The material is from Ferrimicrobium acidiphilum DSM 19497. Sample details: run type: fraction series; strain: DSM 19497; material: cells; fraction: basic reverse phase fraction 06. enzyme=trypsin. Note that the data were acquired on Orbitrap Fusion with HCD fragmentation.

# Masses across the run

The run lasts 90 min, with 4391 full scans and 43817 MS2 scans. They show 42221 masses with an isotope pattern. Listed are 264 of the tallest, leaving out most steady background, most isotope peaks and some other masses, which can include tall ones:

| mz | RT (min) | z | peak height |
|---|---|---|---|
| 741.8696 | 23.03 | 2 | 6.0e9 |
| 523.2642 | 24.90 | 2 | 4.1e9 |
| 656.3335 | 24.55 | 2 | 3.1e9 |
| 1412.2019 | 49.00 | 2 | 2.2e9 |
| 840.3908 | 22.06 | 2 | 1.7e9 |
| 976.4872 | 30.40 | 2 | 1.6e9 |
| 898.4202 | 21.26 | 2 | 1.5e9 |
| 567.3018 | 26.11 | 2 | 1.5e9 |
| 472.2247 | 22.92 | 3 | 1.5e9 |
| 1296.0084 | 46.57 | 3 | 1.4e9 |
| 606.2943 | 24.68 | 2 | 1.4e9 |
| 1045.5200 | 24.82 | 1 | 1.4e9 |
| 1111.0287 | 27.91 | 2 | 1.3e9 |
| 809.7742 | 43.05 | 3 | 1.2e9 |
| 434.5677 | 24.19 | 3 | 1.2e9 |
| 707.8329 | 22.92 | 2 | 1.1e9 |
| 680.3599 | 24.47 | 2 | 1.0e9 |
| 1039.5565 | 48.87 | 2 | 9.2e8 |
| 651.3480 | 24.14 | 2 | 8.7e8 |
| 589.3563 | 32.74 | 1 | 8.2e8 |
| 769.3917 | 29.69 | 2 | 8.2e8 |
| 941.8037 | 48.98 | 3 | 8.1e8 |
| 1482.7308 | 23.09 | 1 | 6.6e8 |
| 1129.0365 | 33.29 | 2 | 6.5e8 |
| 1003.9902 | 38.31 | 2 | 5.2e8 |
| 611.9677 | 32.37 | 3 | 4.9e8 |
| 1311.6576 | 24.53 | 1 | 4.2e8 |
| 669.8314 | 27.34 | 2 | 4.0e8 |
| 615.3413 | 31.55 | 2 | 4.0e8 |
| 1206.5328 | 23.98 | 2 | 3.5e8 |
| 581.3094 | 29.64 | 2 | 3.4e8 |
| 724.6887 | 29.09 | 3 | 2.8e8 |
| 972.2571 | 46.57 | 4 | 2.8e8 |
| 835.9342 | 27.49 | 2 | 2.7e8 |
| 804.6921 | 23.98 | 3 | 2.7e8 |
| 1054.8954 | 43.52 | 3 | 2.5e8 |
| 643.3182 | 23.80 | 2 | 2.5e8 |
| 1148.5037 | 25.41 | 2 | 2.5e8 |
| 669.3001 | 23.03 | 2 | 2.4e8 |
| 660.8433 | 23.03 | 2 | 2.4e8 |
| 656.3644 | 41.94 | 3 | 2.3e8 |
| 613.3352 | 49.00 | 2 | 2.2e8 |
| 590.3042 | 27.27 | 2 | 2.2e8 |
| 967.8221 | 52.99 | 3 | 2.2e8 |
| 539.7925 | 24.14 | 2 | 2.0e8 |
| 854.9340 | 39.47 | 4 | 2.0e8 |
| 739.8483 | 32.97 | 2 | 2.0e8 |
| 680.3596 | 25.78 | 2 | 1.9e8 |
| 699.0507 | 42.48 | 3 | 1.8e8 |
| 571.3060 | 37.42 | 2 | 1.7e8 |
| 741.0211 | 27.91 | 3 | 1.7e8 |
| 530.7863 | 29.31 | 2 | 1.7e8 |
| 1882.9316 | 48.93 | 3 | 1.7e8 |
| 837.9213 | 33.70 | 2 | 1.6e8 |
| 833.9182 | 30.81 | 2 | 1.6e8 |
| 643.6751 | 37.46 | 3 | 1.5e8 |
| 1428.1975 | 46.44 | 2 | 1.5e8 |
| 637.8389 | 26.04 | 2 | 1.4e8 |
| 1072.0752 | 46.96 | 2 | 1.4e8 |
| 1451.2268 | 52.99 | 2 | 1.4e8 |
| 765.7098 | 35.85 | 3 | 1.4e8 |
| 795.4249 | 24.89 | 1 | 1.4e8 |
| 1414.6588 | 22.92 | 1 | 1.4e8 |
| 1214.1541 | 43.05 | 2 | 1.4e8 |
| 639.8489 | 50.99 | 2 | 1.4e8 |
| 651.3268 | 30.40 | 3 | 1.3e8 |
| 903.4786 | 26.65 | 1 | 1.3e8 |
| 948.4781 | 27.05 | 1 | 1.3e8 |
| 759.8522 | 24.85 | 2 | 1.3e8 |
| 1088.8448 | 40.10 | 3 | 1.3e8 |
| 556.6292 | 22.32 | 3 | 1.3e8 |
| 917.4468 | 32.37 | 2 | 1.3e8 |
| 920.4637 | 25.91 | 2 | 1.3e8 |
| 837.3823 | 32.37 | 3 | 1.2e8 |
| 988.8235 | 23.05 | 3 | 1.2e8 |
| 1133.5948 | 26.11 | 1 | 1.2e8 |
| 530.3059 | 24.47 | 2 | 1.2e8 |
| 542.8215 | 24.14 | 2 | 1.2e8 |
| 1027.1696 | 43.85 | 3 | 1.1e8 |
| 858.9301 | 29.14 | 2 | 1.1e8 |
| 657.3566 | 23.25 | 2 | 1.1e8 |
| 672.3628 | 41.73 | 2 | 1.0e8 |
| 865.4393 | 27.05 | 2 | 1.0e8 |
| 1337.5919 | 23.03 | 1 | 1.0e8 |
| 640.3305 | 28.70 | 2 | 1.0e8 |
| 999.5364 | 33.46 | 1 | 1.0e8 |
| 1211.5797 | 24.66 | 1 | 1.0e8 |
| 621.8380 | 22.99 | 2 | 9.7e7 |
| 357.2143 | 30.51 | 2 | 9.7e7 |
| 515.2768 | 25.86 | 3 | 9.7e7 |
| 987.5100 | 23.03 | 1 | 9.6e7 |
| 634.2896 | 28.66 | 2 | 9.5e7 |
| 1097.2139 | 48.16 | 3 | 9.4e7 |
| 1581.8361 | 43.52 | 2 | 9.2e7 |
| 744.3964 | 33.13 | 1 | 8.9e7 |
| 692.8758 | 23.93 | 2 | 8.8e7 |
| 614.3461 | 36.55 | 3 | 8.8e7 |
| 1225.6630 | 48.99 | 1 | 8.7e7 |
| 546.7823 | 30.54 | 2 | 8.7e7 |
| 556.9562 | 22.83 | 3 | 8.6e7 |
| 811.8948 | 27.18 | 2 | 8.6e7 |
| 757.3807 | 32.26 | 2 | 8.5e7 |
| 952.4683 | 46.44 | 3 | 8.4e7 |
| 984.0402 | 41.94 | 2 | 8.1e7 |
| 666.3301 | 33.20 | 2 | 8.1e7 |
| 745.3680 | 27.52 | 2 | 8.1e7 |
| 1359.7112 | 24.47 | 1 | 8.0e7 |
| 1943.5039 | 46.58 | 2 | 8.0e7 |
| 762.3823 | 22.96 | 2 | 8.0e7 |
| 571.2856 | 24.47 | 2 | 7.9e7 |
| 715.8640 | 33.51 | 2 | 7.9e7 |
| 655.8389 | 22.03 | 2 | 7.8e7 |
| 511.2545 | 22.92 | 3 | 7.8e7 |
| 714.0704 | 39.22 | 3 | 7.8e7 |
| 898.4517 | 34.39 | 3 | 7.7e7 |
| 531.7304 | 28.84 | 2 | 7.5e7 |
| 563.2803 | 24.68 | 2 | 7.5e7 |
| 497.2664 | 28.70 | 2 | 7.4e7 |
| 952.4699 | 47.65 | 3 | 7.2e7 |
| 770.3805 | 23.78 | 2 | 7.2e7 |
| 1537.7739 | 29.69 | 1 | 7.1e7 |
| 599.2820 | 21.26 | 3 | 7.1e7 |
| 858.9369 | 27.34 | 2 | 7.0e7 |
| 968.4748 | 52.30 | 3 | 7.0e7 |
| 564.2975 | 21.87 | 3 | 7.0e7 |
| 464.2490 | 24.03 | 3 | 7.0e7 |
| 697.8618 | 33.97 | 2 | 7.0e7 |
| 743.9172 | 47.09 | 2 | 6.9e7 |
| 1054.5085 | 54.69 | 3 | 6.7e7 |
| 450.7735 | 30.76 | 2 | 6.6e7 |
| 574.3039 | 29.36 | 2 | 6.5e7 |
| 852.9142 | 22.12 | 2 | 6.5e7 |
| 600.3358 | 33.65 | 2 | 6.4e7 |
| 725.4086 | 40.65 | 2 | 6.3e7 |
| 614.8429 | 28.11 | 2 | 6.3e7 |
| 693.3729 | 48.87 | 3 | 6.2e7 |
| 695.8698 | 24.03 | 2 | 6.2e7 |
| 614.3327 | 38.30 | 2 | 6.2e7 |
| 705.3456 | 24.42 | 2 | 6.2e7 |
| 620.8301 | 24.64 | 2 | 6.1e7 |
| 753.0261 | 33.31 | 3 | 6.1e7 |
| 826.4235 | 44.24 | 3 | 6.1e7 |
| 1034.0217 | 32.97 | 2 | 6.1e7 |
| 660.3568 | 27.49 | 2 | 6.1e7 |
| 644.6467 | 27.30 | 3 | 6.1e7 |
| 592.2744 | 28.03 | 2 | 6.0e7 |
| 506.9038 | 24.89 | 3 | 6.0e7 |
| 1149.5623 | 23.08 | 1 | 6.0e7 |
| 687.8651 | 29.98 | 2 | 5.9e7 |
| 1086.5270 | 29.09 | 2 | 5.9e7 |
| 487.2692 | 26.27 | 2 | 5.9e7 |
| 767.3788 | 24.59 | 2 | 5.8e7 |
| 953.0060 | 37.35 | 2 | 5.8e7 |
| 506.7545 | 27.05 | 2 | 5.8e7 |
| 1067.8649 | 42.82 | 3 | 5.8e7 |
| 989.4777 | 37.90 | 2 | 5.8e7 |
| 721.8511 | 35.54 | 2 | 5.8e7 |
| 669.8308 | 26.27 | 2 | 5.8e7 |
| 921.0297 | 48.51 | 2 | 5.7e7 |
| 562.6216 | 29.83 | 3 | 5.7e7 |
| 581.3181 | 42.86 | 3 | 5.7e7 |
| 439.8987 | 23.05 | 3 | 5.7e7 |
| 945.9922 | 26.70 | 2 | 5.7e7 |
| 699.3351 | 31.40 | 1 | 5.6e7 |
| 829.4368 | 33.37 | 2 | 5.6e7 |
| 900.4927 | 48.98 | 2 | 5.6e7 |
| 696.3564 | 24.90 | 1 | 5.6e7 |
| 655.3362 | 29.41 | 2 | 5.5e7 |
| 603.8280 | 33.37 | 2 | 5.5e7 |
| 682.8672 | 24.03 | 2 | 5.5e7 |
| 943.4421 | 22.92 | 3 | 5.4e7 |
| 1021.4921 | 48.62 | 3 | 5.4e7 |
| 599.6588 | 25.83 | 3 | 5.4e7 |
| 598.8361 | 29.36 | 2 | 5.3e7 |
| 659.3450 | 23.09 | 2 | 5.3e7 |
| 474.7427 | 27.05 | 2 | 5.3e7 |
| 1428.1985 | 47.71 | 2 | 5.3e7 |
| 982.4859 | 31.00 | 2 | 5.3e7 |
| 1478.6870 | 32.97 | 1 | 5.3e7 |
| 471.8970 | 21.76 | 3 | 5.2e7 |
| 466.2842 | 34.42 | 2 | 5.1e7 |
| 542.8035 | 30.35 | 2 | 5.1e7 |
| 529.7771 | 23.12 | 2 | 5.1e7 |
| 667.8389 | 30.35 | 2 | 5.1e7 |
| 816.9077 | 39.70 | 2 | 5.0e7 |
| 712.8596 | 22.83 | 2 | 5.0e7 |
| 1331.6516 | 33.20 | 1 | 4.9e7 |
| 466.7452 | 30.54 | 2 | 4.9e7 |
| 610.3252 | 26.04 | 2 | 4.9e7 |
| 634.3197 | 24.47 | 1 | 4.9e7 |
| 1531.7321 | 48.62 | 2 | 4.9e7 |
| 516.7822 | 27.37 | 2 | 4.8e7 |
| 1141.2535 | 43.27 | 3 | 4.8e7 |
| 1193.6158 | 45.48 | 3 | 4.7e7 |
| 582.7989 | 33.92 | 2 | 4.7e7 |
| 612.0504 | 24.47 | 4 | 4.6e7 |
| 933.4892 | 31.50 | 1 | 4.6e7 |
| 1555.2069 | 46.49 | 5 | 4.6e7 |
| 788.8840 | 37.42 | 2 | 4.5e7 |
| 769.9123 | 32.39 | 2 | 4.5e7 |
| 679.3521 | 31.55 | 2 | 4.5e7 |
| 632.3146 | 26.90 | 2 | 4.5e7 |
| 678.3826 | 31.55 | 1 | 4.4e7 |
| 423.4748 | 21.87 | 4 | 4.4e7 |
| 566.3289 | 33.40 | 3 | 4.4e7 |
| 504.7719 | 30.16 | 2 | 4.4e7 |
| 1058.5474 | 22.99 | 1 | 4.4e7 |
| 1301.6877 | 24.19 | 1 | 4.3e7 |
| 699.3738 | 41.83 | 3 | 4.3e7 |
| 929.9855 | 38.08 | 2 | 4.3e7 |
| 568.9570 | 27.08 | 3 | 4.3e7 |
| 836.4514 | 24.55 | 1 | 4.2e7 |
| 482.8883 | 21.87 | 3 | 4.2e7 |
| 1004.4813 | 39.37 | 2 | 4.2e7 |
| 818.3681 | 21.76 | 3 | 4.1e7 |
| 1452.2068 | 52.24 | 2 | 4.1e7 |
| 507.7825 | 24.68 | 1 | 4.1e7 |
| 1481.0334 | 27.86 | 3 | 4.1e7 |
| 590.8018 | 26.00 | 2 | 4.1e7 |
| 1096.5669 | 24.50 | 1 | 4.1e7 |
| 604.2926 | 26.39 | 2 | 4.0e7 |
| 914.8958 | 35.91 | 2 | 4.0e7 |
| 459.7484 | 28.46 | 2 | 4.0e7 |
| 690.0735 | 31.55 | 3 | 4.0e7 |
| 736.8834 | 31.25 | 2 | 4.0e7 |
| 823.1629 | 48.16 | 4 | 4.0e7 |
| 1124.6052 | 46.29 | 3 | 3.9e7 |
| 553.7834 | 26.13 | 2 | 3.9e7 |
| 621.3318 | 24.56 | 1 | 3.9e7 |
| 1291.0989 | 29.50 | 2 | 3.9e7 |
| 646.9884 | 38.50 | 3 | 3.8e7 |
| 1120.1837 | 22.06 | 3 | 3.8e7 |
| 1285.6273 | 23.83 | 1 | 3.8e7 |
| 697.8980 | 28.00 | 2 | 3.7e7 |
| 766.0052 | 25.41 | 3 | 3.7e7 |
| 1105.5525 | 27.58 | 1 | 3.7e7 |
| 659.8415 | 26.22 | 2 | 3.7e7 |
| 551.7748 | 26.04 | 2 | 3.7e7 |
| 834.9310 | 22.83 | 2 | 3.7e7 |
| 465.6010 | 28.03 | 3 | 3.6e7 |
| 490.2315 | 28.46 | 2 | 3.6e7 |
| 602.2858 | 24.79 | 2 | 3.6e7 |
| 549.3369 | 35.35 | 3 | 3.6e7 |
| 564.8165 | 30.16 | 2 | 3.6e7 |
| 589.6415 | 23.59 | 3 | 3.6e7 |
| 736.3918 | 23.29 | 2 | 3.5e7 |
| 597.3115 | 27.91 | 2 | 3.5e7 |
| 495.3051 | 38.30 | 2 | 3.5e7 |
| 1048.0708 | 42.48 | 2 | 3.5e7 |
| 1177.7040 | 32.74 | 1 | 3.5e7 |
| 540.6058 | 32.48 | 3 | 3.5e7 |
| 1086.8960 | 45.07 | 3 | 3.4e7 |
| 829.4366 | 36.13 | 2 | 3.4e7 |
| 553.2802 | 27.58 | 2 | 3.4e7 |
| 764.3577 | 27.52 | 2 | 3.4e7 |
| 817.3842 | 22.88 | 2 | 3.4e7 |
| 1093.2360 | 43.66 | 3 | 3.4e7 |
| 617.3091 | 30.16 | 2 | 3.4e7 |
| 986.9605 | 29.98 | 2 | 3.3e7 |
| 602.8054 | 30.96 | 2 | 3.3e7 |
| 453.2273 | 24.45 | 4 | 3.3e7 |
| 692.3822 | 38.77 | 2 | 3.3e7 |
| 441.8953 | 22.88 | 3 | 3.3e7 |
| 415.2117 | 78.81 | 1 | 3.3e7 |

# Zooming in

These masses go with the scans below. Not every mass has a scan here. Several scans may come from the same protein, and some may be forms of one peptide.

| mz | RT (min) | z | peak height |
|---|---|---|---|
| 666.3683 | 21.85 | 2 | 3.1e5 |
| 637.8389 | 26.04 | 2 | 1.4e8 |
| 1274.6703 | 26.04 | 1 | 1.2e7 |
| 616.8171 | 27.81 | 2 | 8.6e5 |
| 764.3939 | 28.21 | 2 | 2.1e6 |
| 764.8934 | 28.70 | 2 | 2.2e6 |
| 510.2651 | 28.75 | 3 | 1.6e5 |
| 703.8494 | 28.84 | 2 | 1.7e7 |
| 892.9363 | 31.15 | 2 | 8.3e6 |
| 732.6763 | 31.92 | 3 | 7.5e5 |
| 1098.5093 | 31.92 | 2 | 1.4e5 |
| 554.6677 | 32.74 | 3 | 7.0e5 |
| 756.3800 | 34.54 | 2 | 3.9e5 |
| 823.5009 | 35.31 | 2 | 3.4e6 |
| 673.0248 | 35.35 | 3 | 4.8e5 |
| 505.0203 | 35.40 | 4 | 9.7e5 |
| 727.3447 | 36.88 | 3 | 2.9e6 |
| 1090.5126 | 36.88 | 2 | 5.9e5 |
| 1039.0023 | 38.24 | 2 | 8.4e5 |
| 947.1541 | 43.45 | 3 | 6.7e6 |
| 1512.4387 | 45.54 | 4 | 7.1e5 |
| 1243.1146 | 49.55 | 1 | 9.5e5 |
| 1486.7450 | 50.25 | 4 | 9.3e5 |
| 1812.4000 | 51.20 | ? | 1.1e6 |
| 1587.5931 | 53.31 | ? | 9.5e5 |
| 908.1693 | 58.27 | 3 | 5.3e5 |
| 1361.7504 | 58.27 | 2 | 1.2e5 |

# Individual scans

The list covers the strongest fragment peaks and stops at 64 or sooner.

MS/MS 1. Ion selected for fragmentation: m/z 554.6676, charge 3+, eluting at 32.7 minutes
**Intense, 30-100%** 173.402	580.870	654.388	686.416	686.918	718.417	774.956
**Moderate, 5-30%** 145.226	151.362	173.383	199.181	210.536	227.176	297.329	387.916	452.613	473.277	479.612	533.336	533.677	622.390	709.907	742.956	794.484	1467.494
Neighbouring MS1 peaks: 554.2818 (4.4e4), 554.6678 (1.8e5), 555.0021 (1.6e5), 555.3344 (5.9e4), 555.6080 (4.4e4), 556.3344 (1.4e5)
Sequences that fit:
- ILQM(ox)PLRPPVVNIR - probable
From: FtsX-like permease family protein (FEAC_14960, A0A0D8FUV1)
Marked peaks:
a2	199.181
b2	227.176
prec-64(3+)	533.336
y10(2+)	580.870
y11-64(2+)	622.390
y11(2+)	654.388
y12-64(2+)	686.416
y12-64(2+) M+1	686.918
y12-17(2+)	709.907
y12(2+)	718.417
y13-64(2+)	742.956
y13(2+)	774.956
y7	794.484

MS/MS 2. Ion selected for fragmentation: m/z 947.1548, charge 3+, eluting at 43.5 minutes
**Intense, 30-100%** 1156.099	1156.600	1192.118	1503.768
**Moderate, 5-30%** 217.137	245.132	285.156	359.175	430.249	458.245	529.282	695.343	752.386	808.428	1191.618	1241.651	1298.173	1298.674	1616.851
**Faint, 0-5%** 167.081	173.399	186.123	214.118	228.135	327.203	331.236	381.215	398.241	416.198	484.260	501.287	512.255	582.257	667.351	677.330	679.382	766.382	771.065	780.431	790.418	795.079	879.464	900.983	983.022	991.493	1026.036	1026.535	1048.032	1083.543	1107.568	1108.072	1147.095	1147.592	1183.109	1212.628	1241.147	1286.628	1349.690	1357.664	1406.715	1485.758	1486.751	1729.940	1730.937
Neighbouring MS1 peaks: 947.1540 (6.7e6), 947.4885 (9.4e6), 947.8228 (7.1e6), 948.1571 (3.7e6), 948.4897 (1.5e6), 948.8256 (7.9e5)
Sequences that fit:
- MLNVAPYSYALLPGHGTFLDNYALAK - secure
From: Uncharacterized protein (FEAC_05160, A0A0D8FYS2)
Marked peaks:
internal-NV-28	186.123
internal-NV	214.118
a2	217.137
internal-LN	228.135
b2	245.132
internal-NVA	285.156
internal-LNV	327.203
y3	331.236
b3	359.175
internal-LNVA	398.241
a4	430.249
b4	458.245
a5	501.287
b5-17	512.255
b5	529.282
internal-PYSYA	582.257
y6	679.382
y13-17(2+)	695.343
y14(2+)	752.386
y17(2+)	900.983
y19(2+)	1026.036
y19(2+) M+1	1026.535
y20(2+)	1107.568
y20(2+) M+1	1108.072
y21-18(2+)	1147.095
y21-17(2+)	1147.592
y21(2+)	1156.099
y21(2+) M+1	1156.600
y22-17(2+)	1183.109
y22(2+)	1191.618
y22(2+) M+1	1192.118
y11	1212.628
y23(2+)	1241.147
y23(2+) M+1	1241.651
y24(2+)	1298.173
y24(2+) M+1	1298.674
y12	1349.690
y13	1406.715
y14-18	1485.758
y14-17	1486.751
y14	1503.768
y15	1616.851
y16	1729.940
y16 M+1	1730.937

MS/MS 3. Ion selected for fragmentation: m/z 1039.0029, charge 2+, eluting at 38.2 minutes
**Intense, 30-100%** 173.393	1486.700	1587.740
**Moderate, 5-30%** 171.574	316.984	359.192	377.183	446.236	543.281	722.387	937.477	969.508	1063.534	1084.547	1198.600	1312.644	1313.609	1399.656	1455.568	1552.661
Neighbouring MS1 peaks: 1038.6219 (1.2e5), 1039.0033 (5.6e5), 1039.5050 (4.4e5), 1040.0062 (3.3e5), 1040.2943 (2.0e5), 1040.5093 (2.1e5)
Sequences that fit:
- ATFGLTSSNNFNTYLGVDR - secure
From: FtsX-like permease family protein (FEAC_14960, A0A0D8FUV1)
Marked peaks:
internal-GLTS	359.192
b4	377.183
y4	446.236
y6	722.387
y8	937.477
y9	1084.547
y10	1198.600
y11	1312.644
y12	1399.656
y13	1486.700
y14	1587.740

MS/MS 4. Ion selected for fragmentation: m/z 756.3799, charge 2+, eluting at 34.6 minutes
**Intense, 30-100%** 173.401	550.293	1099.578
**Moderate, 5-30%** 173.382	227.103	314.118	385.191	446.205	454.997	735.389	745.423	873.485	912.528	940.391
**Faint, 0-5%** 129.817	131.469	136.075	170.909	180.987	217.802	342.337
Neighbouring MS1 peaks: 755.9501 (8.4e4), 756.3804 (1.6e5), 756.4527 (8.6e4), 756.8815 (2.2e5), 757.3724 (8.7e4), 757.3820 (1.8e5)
Sequences that fit:
- (pyro)-QAMVPEGATVIEQR - probable
From: CinA-like protein (cinA, A0A0D8FVT7)
Marked peaks:
internal-PE	227.103
b3	314.118
y10(2+)	550.293
y6	745.423
y8	873.485
y10	1099.578

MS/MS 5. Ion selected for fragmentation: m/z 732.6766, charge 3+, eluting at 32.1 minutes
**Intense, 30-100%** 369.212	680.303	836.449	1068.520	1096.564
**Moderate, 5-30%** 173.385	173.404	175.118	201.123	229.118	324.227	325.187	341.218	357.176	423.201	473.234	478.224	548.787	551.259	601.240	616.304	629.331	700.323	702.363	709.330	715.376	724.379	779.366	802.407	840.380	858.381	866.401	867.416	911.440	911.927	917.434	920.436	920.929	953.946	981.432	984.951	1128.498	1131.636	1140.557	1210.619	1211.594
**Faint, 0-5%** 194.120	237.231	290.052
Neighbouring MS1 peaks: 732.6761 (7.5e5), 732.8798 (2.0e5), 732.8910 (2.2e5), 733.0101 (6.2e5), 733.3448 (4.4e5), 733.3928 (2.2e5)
Sequences that fit:
- DLQEDKEPLFDSVEQM(ox)TR - secure
From: Argininosuccinate lyase (argH, A0A0D8FQB4)
Marked peaks:
y1	175.118
a2	201.123
b2	229.118
b3	357.176
y3	423.201
b8(2+)	478.224
y4	551.259
b5	601.240
y5-64	616.304
y5	680.303
b12-18(2+)	700.323
b12(2+)	709.330
y6-64	715.376
y6	779.366
y7-64	802.407
b7-18	840.380
b7	858.381
y7	866.401
y8-64	917.434
y8	981.432
b9	1068.520
y9	1128.498

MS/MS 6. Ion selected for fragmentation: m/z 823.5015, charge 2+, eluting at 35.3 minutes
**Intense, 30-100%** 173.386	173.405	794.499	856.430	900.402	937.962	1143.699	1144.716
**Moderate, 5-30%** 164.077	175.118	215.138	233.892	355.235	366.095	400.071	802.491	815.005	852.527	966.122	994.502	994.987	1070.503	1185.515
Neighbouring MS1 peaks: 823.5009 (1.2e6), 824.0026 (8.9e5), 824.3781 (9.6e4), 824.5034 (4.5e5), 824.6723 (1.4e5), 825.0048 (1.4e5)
Sequences that fit:
- ILQMPLRPPVVNIR - uncertain
From: FtsX-like permease family protein (FEAC_14960, A0A0D8FUV1), if the peptide is right
Marked peaks:
y1	175.118
b3	355.235
y7	794.499
b7	852.527
y10-17	1143.699

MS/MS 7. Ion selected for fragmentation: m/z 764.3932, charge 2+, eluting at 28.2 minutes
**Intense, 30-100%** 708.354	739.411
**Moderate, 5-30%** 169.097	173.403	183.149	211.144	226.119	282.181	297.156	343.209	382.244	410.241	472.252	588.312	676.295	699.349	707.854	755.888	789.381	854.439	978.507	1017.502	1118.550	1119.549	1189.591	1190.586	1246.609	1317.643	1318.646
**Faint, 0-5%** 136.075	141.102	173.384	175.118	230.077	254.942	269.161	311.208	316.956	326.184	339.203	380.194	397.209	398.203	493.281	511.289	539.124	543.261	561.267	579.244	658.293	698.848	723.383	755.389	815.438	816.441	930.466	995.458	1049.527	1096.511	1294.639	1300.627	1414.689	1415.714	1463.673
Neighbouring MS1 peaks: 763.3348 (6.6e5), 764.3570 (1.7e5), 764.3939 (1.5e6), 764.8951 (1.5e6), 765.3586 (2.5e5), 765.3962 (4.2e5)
Sequences that fit:
- LPAGATYDPGIEPAR - secure
From: TIGR04255 family protein (FEAC_15140, A0A0D8FWV6)
Marked peaks:
imm(Y)	136.075
internal-PA-28	141.102
internal-PA	169.097
y1	175.118
a2	183.149
b2	211.144
internal-PAG	226.119
b3	282.181
internal-PAGA	297.156
a4	311.208
y3-17	326.184
b4	339.203
y3	343.209
a5	382.244
internal-PGIE	397.209
internal-PAGAT	398.203
b5	410.241
y4	472.252
b6-18	493.281
b6	511.289
internal-PAGATY	561.267
y14-18(2+)	698.848
y14-18(2+) M+1	699.349
y14(2+)	707.854
y14(2+) M+1	708.354
y7	739.411
prec-18(2+)	755.389
prec-17(2+)	755.888
b8	789.381
y8	854.439
y9	1017.502
y10	1118.550
y10 M+1	1119.549
y11	1189.591
y11 M+1	1190.586
y12	1246.609
y13-17	1300.627
y13	1317.643
y13 M+1	1318.646
y14	1414.689

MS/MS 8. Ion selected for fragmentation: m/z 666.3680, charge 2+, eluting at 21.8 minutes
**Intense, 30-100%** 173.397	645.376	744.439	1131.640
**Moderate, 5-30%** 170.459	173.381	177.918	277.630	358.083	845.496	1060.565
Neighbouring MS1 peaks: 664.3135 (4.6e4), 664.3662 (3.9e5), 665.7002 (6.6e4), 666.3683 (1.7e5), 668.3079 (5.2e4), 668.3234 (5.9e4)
Sequences that fit:
- VTANTTVQTVAAR - probable
From: Putative oxidoreductase YdbC (ydbC2, A0A0D8FUD7)
Marked peaks:
y6	645.376
y7	744.439
y8	845.496
y10	1060.565

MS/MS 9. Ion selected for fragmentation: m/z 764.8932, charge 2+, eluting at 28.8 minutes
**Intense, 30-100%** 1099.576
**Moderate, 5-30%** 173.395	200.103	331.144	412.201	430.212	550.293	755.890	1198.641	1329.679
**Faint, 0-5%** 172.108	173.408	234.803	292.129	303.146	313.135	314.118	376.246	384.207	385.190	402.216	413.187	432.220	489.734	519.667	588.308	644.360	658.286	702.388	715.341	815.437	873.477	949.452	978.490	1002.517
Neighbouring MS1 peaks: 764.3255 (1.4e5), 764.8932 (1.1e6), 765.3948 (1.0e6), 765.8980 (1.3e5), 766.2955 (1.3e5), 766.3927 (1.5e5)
Compared with scan 4, the neutral mass is about 17.03 Da heavier. The peaks in common include that scan's y8, y10 and y10(2+). Shifted by that mass: scan 4's b3 to 331.144.
Sequences that fit:
- QAMVPEGATVIEQR - secure
From: CinA-like protein (cinA, A0A0D8FVT7)
Marked peaks:
a2	172.108
b2	200.103
a3	303.146
b3-18	313.135
b3-17	314.118
b3	331.144
a4	402.216
b4-18	412.201
b4-17	413.187
b4	430.212
y3	432.220
y10(2+)	550.293
prec-18(2+)	755.890
y8	873.477
y9	1002.517
y10	1099.576
y11	1198.641
y12	1329.679

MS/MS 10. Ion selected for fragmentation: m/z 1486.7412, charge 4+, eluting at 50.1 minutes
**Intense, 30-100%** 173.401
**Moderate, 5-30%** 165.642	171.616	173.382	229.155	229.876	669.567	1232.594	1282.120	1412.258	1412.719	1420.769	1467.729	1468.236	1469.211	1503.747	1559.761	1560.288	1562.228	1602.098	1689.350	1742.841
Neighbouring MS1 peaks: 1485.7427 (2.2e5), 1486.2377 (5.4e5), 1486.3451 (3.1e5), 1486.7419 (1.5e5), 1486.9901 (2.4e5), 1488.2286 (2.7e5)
Sequences that fit: no peptide assigned

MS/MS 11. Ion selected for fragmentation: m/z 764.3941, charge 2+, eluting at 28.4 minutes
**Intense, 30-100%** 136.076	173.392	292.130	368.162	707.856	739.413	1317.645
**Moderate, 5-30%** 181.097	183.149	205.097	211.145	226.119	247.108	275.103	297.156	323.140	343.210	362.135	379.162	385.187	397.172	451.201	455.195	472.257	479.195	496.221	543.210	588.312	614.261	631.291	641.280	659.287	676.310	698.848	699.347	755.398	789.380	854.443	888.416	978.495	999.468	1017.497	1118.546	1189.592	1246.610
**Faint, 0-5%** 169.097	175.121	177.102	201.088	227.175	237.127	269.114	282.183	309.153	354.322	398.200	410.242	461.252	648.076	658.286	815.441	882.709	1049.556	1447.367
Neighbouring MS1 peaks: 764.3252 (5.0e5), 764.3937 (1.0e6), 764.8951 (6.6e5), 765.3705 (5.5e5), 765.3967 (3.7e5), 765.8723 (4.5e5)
Same precursor as scan 7 and at about the same time. The peaks in common include that scan's y7, y8, y9, y10, y11, y12, y13 and y14(2+).
Sequences that fit:
- LPAGATYDPGIEPAR - secure
From: TIGR04255 family protein (FEAC_15140, A0A0D8FWV6)
Marked peaks:
imm(Y)	136.076
internal-PA	169.097
y1	175.121
a2	183.149
b2	211.145
internal-PAG	226.119
b3	282.183
internal-PAGA	297.156
y3	343.210
b5	410.242
y4	472.257
y14-18(2+)	698.848
y14-17(2+)	699.347
y14(2+)	707.856
y7	739.413
prec-18(2+)	755.398
b8	789.380
y8	854.443
y9	1017.497
y10	1118.546
y11	1189.592
y12	1246.610
y13	1317.645

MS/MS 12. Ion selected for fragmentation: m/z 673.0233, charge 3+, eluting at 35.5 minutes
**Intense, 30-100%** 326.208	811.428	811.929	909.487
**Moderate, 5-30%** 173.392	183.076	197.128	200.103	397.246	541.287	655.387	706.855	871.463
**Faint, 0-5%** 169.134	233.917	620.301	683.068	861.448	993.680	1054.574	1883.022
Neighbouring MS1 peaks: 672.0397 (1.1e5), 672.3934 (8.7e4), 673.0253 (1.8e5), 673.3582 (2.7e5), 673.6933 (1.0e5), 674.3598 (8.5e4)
Sequences that fit:
- AQPVPIGHYLLAHGWAMR - uncertain
From: Argininosuccinate lyase (argH, A0A0D8FQB4), if the peptide is right
Marked peaks:
internal-PV-28	169.134
b2-17	183.076
internal-PV	197.128
b2	200.103
y5	620.301
y14(2+)	811.428
b15-18(2+)	811.929
y16(2+)	909.487
y9	1054.574

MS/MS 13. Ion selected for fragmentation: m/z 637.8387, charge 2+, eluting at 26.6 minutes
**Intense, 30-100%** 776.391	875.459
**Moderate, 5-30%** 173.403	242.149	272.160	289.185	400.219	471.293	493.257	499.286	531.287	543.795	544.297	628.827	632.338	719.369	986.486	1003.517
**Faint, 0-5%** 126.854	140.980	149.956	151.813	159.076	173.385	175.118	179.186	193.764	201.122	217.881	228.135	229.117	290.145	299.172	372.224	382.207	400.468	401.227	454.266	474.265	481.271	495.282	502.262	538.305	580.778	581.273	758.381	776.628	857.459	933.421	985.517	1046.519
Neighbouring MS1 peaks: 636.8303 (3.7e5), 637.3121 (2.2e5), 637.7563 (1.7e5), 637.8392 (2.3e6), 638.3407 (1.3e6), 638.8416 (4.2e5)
Sequences that fit:
- TGLQVGSTGALDR - secure
From: FtsX-like permease family protein (FEAC_14960, A0A0D8FUV1)
Marked peaks:
b2	159.076
y1	175.118
internal-LD-28	201.122
internal-QV	228.135
internal-LD	229.117
internal-LQ	242.149
b3	272.160
y2	290.145
internal-GLQ	299.172
a4	372.224
b4-18	382.207
b4	400.219
a5	471.293
y4	474.265
y10-18(2+)	493.257
b5	499.286
y10(2+)	502.262
y5	531.287
b6-18	538.305
prec-18(2+)	628.827
y6	632.338
y7	719.369
y8-18	758.381
y8	776.391
y9	875.459
y10-17	986.486
y10	1003.517

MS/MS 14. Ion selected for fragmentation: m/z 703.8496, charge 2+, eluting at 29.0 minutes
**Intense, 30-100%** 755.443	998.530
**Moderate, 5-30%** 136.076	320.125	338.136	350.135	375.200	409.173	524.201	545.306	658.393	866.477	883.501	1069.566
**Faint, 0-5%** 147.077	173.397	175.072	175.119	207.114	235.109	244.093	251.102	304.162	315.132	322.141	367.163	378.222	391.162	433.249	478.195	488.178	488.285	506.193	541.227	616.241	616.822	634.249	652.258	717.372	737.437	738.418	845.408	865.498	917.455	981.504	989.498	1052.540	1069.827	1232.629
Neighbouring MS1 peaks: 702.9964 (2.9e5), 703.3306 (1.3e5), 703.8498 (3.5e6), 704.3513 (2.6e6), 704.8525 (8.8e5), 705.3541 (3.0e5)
Sequences that fit:
- SSYADQPLGLAER - secure
From: FtsX-like permease family protein (FEAC_14960, A0A0D8FUV1)
Marked peaks:
imm(Y)	136.076
a2	147.077
b2	175.072
y1	175.119
internal-YA-28	207.114
internal-YA	235.109
internal-DQ	244.093
internal-SY	251.102
y2	304.162
internal-ADQ	315.132
b3-18	320.125
internal-SYA	322.141
b3	338.136
internal-YAD	350.135
y3	375.200
y7(2+)	378.222
b4-18	391.162
b4	409.173
y8-18(2+)	433.249
internal-YADQ	478.195
y4	488.285
b5-18	506.193
b5	524.201
y5	545.306
y11(2+)	616.822
b6-18	634.249
b6	652.258
y6	658.393
y7-18	737.437
y7-17	738.418
y7	755.443
y8-18	865.498
y8-17	866.477
y8	883.501
y9-17	981.504
y9	998.530
y10-17	1052.540
y10	1069.566
y11	1232.629

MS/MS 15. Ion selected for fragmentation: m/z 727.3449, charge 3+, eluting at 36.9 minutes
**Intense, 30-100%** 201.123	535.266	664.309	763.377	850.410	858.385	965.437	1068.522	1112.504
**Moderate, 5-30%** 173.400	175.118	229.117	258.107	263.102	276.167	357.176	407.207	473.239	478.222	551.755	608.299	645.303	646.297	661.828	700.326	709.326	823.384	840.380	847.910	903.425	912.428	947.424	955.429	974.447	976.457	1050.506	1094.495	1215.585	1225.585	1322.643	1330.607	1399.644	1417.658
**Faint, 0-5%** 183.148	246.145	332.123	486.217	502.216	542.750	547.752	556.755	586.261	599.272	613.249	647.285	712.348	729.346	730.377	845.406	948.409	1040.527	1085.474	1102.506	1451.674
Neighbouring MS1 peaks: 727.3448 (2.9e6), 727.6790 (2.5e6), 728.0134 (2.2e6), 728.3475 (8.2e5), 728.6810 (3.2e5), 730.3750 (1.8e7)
Relative to scan 5, this peptide measures about 16.00 Da lighter. Recurring here: that scan's b2, b3, b7, b8(2+), b9, b12(2+) and y1. Moved by the same mass: that scan's y3 to 407.207, y4 to 535.266, y5 to 664.309, y6 to 763.377, y7 to 850.410.
Sequences that fit:
- DLQEDKEPLFDSVEQMTR - secure
From: Argininosuccinate lyase (argH, A0A0D8FQB4)
Marked peaks:
y1	175.118
a2	201.123
b2	229.117
internal-QE	258.107
internal-FD	263.102
y2	276.167
b3	357.176
y3	407.207
internal-PLFD	473.239
b8(2+)	478.222
b4	486.217
internal-EDKE	502.216
y4	535.266
y9-18(2+)	547.752
y9(2+)	556.755
b10(2+)	608.299
y5-18	646.297
y5-17	647.285
y11(2+)	661.828
y5	664.309
b12-18(2+)	700.326
b12(2+)	709.326
b6	729.346
y6	763.377
b14(2+)	823.384
b7-18	840.380
y14(2+)	847.910
y7	850.410
b7	858.385
y15-18(2+)	903.425
y15(2+)	912.428
y8-18	947.424
y8-17	948.409
b8	955.429
y8	965.437
y16(2+)	976.457
a9	1040.527
b9-18	1050.506
b9	1068.522
y9-18	1094.495
y9	1112.504
b10	1215.585
y10	1225.585
y11	1322.643
b11	1330.607
b12-18	1399.644
b12	1417.658
y12	1451.674

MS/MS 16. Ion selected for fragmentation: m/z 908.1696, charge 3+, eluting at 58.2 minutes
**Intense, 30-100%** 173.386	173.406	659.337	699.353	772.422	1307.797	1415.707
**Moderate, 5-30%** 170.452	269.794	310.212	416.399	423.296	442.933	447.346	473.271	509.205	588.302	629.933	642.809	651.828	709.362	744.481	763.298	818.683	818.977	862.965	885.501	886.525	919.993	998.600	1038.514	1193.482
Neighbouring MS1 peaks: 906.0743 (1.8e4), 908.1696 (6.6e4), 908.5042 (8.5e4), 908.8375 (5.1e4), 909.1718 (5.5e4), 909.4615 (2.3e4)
Sequences that fit:
- EPGQDLVEGIYTLPVILLLADPTAGK - probable
From: Heptaprenyl diphosphate synthase component 2 (hepT, A0A0D8FXI8)
Marked peaks:
internal-LPV	310.212
internal-LPVI	423.296
y5	473.271
b5-18	509.205
y6	588.302
y7	659.337
y8	772.422
y9	885.501
y10	998.600
b10	1038.514
y13	1307.797
b13	1415.707

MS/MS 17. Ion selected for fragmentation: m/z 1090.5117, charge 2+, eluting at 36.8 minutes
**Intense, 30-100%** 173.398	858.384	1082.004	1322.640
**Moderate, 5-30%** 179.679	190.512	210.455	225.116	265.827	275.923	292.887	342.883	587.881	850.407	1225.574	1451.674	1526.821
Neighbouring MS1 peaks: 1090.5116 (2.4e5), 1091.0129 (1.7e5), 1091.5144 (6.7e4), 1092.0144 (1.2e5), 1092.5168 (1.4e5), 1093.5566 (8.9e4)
The same neutral mass as scan 15, in a different charge state and at about the same time. Shared peaks include that scan's b7, y7, y10, y11 and y12.
Sequences that fit:
- DLQEDKEPLFDSVEQMTR - uncertain
From: Argininosuccinate lyase (argH, A0A0D8FQB4), if the peptide is right
Marked peaks:
y7	850.407
b7	858.384
prec-17(2+)	1082.004
y10	1225.574
y11	1322.640
y12	1451.674

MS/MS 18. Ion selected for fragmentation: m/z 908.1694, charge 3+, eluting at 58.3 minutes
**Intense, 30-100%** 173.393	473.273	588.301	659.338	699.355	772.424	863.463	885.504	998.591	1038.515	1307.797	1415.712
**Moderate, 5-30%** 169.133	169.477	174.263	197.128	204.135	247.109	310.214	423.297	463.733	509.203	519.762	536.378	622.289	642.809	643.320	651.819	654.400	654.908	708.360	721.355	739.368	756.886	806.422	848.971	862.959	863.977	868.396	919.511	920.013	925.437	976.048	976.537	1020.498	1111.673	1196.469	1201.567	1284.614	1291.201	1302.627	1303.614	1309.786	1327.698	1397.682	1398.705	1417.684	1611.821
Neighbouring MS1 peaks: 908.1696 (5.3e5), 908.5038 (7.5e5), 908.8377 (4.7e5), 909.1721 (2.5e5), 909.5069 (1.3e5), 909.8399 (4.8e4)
Same precursor as scan 16 and at about the same time. Shared peaks include scan 16's b13, y5, y6, y7, y8, y9, y10 and y13.
Sequences that fit:
- EPGQDLVEGIYTLPVILLLADPTAGK - favoured
- PEGQDLVEGIYTLPVILLLADPTAGK - outside chance
These differ by one swap of neighbours.
From: Heptaprenyl diphosphate synthase component 2 (hepT, A0A0D8FXI8), if the peptide is right
Marked peaks, assuming the first:
internal-PV-28	169.133
internal-PV	197.128
y2	204.135
internal-LPV	310.214
internal-LPVI	423.297
y5	473.273
b5-18	509.203
internal-PVILL	536.378
y6	588.301
b6-18	622.289
y13(2+)	654.400
y7	659.338
b7-18	721.355
b7	739.368
y8	772.424
y9	885.504
b9	925.437
y10	998.591
b10-18	1020.498
b10	1038.515
y11	1111.673
b11	1201.567
b12-18	1284.614
b12	1302.627
y13	1307.797
b13	1415.712
b15	1611.821

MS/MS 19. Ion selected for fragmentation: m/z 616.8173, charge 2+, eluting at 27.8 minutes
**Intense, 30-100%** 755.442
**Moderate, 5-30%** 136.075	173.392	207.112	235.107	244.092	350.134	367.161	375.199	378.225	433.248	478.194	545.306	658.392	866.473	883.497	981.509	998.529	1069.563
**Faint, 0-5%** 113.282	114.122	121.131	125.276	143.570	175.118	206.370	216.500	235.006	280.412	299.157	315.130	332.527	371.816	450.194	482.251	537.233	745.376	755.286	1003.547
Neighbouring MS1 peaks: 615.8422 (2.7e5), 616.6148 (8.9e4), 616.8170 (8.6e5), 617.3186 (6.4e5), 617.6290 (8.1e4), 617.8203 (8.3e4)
Relative to scan 14, the neutral mass is about 174.06 Da lighter. Shared peaks include that scan's y3, y5, y6, y7, y7(2+), y8, y9 and y10. Shifted by that mass: scan 14's b4 to 235.107 (b2 here), b5 to 350.134 (b3 here), b6 to 478.194 (b4 here).
Sequences that fit:
- YADQPLGLAER - secure
From: FtsX-like permease family protein (FEAC_14960, A0A0D8FUV1)
Marked peaks:
imm(Y)	136.075
y1	175.118
a2	207.112
b2	235.107
internal-DQ	244.092
internal-ADQ	315.130
b3	350.134
y3	375.199
y7(2+)	378.225
y8-18(2+)	433.248
b4	478.194
y5	545.306
y6	658.392
y7	755.442
y8-17	866.473
y8	883.497
y9-17	981.509
y9	998.529
y10	1069.563

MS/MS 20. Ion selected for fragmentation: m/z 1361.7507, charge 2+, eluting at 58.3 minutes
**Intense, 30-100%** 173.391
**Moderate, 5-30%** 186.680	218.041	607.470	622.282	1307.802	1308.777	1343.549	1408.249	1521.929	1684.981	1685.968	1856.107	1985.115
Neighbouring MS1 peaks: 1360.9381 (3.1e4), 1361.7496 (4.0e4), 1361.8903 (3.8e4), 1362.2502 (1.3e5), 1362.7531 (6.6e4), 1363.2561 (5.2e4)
Sequences that fit:
- EPGQDLVEGIYTLPVILLLADPTAGK - uncertain
From: Heptaprenyl diphosphate synthase component 2 (hepT, A0A0D8FXI8), if the peptide is right
Marked peaks:
b6-18	622.282
y13	1307.802
y15	1521.929
y16	1684.981

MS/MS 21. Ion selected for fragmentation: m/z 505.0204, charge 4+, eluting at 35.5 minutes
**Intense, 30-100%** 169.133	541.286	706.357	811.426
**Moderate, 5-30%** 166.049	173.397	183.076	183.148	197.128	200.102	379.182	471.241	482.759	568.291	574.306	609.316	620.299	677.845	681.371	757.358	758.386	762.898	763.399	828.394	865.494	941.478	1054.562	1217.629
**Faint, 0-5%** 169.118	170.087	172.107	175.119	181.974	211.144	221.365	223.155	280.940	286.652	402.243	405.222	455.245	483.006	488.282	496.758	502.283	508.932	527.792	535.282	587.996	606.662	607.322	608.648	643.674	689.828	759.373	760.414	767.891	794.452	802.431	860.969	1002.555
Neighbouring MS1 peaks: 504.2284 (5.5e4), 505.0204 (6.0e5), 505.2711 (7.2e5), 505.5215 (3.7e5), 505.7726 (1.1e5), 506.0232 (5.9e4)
Sequences that fit:
- AQPVPIGHYLLAHGWAMR - secure
From: Argininosuccinate lyase (argH, A0A0D8FQB4)
Marked peaks:
internal-PV-28	169.133
a2	172.107
y1	175.119
b2-17	183.076
internal-PI-28	183.148
internal-PV	197.128
b2	200.102
internal-PI	211.144
y6(2+)	379.182
internal-PIGH	405.222
y16(4+)	455.245
y8(2+)	471.241
y13(3+)	508.932
y14(3+)	541.286
internal-PIGHY	568.291
y15(3+)	574.306
y16(3+)	606.662
y10(2+)	609.316
y5	620.299
y11(2+)	677.845
internal-PIGHYL	681.371
y12(2+)	706.357
y6	757.358
y13(2+)	762.898
y13(2+) M+1	763.399
y14(2+)	811.426
y7	828.394
y8	941.478
y9	1054.562
y10	1217.629

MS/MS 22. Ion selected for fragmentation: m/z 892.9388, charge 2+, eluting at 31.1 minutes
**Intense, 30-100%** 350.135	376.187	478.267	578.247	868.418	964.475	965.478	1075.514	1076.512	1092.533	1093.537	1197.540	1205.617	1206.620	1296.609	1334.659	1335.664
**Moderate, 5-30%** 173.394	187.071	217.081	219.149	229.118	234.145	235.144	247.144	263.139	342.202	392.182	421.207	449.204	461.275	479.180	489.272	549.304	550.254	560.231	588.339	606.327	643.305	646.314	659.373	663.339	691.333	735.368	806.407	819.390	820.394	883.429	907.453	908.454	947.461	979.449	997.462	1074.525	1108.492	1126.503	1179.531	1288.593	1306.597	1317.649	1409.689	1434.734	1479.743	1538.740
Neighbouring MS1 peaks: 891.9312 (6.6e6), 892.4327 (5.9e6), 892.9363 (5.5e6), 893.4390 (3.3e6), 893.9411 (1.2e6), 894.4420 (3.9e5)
Sequences that fit:
- FVEIVAEEPQHTVSEA - secure
From: Uncharacterized protein (FEAC_02790, A0A0D8FYV0)
Marked peaks:
a2	219.149
b2	247.144
internal-VEI	342.202
b3	376.187
a4	461.275
b4	489.272
b5	588.339
y6	643.305
b6	659.373
y8	868.418
y9-18	979.449
y9	997.462
y10-18	1108.492
y10	1126.503
y11-18	1179.531
y11	1197.540
y12	1296.609
y13	1409.689
b13	1479.743
y14	1538.740
Probable co-eluting peptide: GEYVEIQGTAEGAPFSK [z=2] - b2 187.071, y2 234.145, b3 350.135, b4 449.204, y4 478.267, y5 549.304, b5 578.247, y6 606.327, b6 691.333, y7 735.368, y8 806.407, b7 819.390, y9 907.453, y10 964.475, y11 1092.533, y12 1205.617, y13 1334.659

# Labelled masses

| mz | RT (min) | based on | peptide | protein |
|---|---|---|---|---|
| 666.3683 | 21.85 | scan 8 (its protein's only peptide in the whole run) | VTANTTVQTVAAR | ydbC2 (rests on one peptide) |
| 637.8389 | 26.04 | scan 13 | TGLQVGSTGALDR | FtsX-like permease family protein (A0A0D8FUV1) |
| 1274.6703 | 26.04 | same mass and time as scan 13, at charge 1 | TGLQVGSTGALDR | FtsX-like permease family protein (A0A0D8FUV1) |
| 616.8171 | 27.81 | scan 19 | YADQPLGLAER | FtsX-like permease family protein (A0A0D8FUV1) |
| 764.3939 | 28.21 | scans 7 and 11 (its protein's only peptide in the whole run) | LPAGATYDPGIEPAR | TIGR04255 family protein (A0A0D8FWV6) (rests on one peptide) |
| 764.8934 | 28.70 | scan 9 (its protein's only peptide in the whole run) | QAMVPEGATVIEQR | cinA (rests on one peptide) |
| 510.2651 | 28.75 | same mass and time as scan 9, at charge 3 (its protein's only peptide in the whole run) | QAMVPEGATVIEQR | cinA (rests on one peptide) |
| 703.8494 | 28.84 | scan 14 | SSYADQPLGLAER | FtsX-like permease family protein (A0A0D8FUV1) |
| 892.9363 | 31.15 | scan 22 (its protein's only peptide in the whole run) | FVEIVAEEPQHTVSEA | Uncharacterized protein (A0A0D8FYV0) (rests on one peptide) |
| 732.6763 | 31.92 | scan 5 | DLQEDKEPLFDSVEQM(ox)TR | argH |
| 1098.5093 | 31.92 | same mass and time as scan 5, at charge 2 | DLQEDKEPLFDSVEQM(ox)TR | argH |
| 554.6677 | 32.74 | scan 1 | ILQM(ox)PLRPPVVNIR | FtsX-like permease family protein (A0A0D8FUV1) |
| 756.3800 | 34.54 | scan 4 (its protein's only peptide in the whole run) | (pyro)-QAMVPEGATVIEQR | cinA (rests on one peptide) |
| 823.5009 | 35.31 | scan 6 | ILQMPLRPPVVNIR (uncertain) | FtsX-like permease family protein (A0A0D8FUV1), if the peptide is right |
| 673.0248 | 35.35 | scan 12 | AQPVPIGHYLLAHGWAMR (uncertain) | argH, if the peptide is right |
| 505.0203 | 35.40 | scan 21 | AQPVPIGHYLLAHGWAMR | argH |
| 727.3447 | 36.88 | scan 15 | DLQEDKEPLFDSVEQMTR | argH |
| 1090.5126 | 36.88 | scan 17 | DLQEDKEPLFDSVEQMTR (uncertain) | argH, if the peptide is right |
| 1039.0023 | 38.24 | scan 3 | ATFGLTSSNNFNTYLGVDR | FtsX-like permease family protein (A0A0D8FUV1) |
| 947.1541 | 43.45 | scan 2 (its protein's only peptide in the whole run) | MLNVAPYSYALLPGHGTFLDNYALAK | Uncharacterized protein (A0A0D8FYS2) (rests on one peptide) |
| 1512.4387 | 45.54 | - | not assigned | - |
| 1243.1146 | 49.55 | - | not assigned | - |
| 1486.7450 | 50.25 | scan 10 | not assigned | - |
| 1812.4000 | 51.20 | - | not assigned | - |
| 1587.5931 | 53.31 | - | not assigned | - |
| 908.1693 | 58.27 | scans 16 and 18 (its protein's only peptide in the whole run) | EPGQDLVEGIYTLPVILLLADPTAGK | hepT (rests on one peptide) |
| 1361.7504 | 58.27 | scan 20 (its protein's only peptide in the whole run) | EPGQDLVEGIYTLPVILLLADPTAGK (uncertain) | hepT, if the peptide is right (rests on one peptide) |

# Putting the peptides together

- Scans 1, 3, 13, 14 and 19: 5 peptides of FtsX-like permease family protein (FEAC_14960, A0A0D8FUV1). These scans cover residues 61-73, 230-262 and 895-907 of its 1043 residues. Scan 6 may belong here too.
- Scans 5, 15 and 21: 2 peptides of Argininosuccinate lyase (argH, A0A0D8FQB4). These scans cover residues 159-176 and 319-336 of its 466 residues. Scans 12 and 17 may belong here too.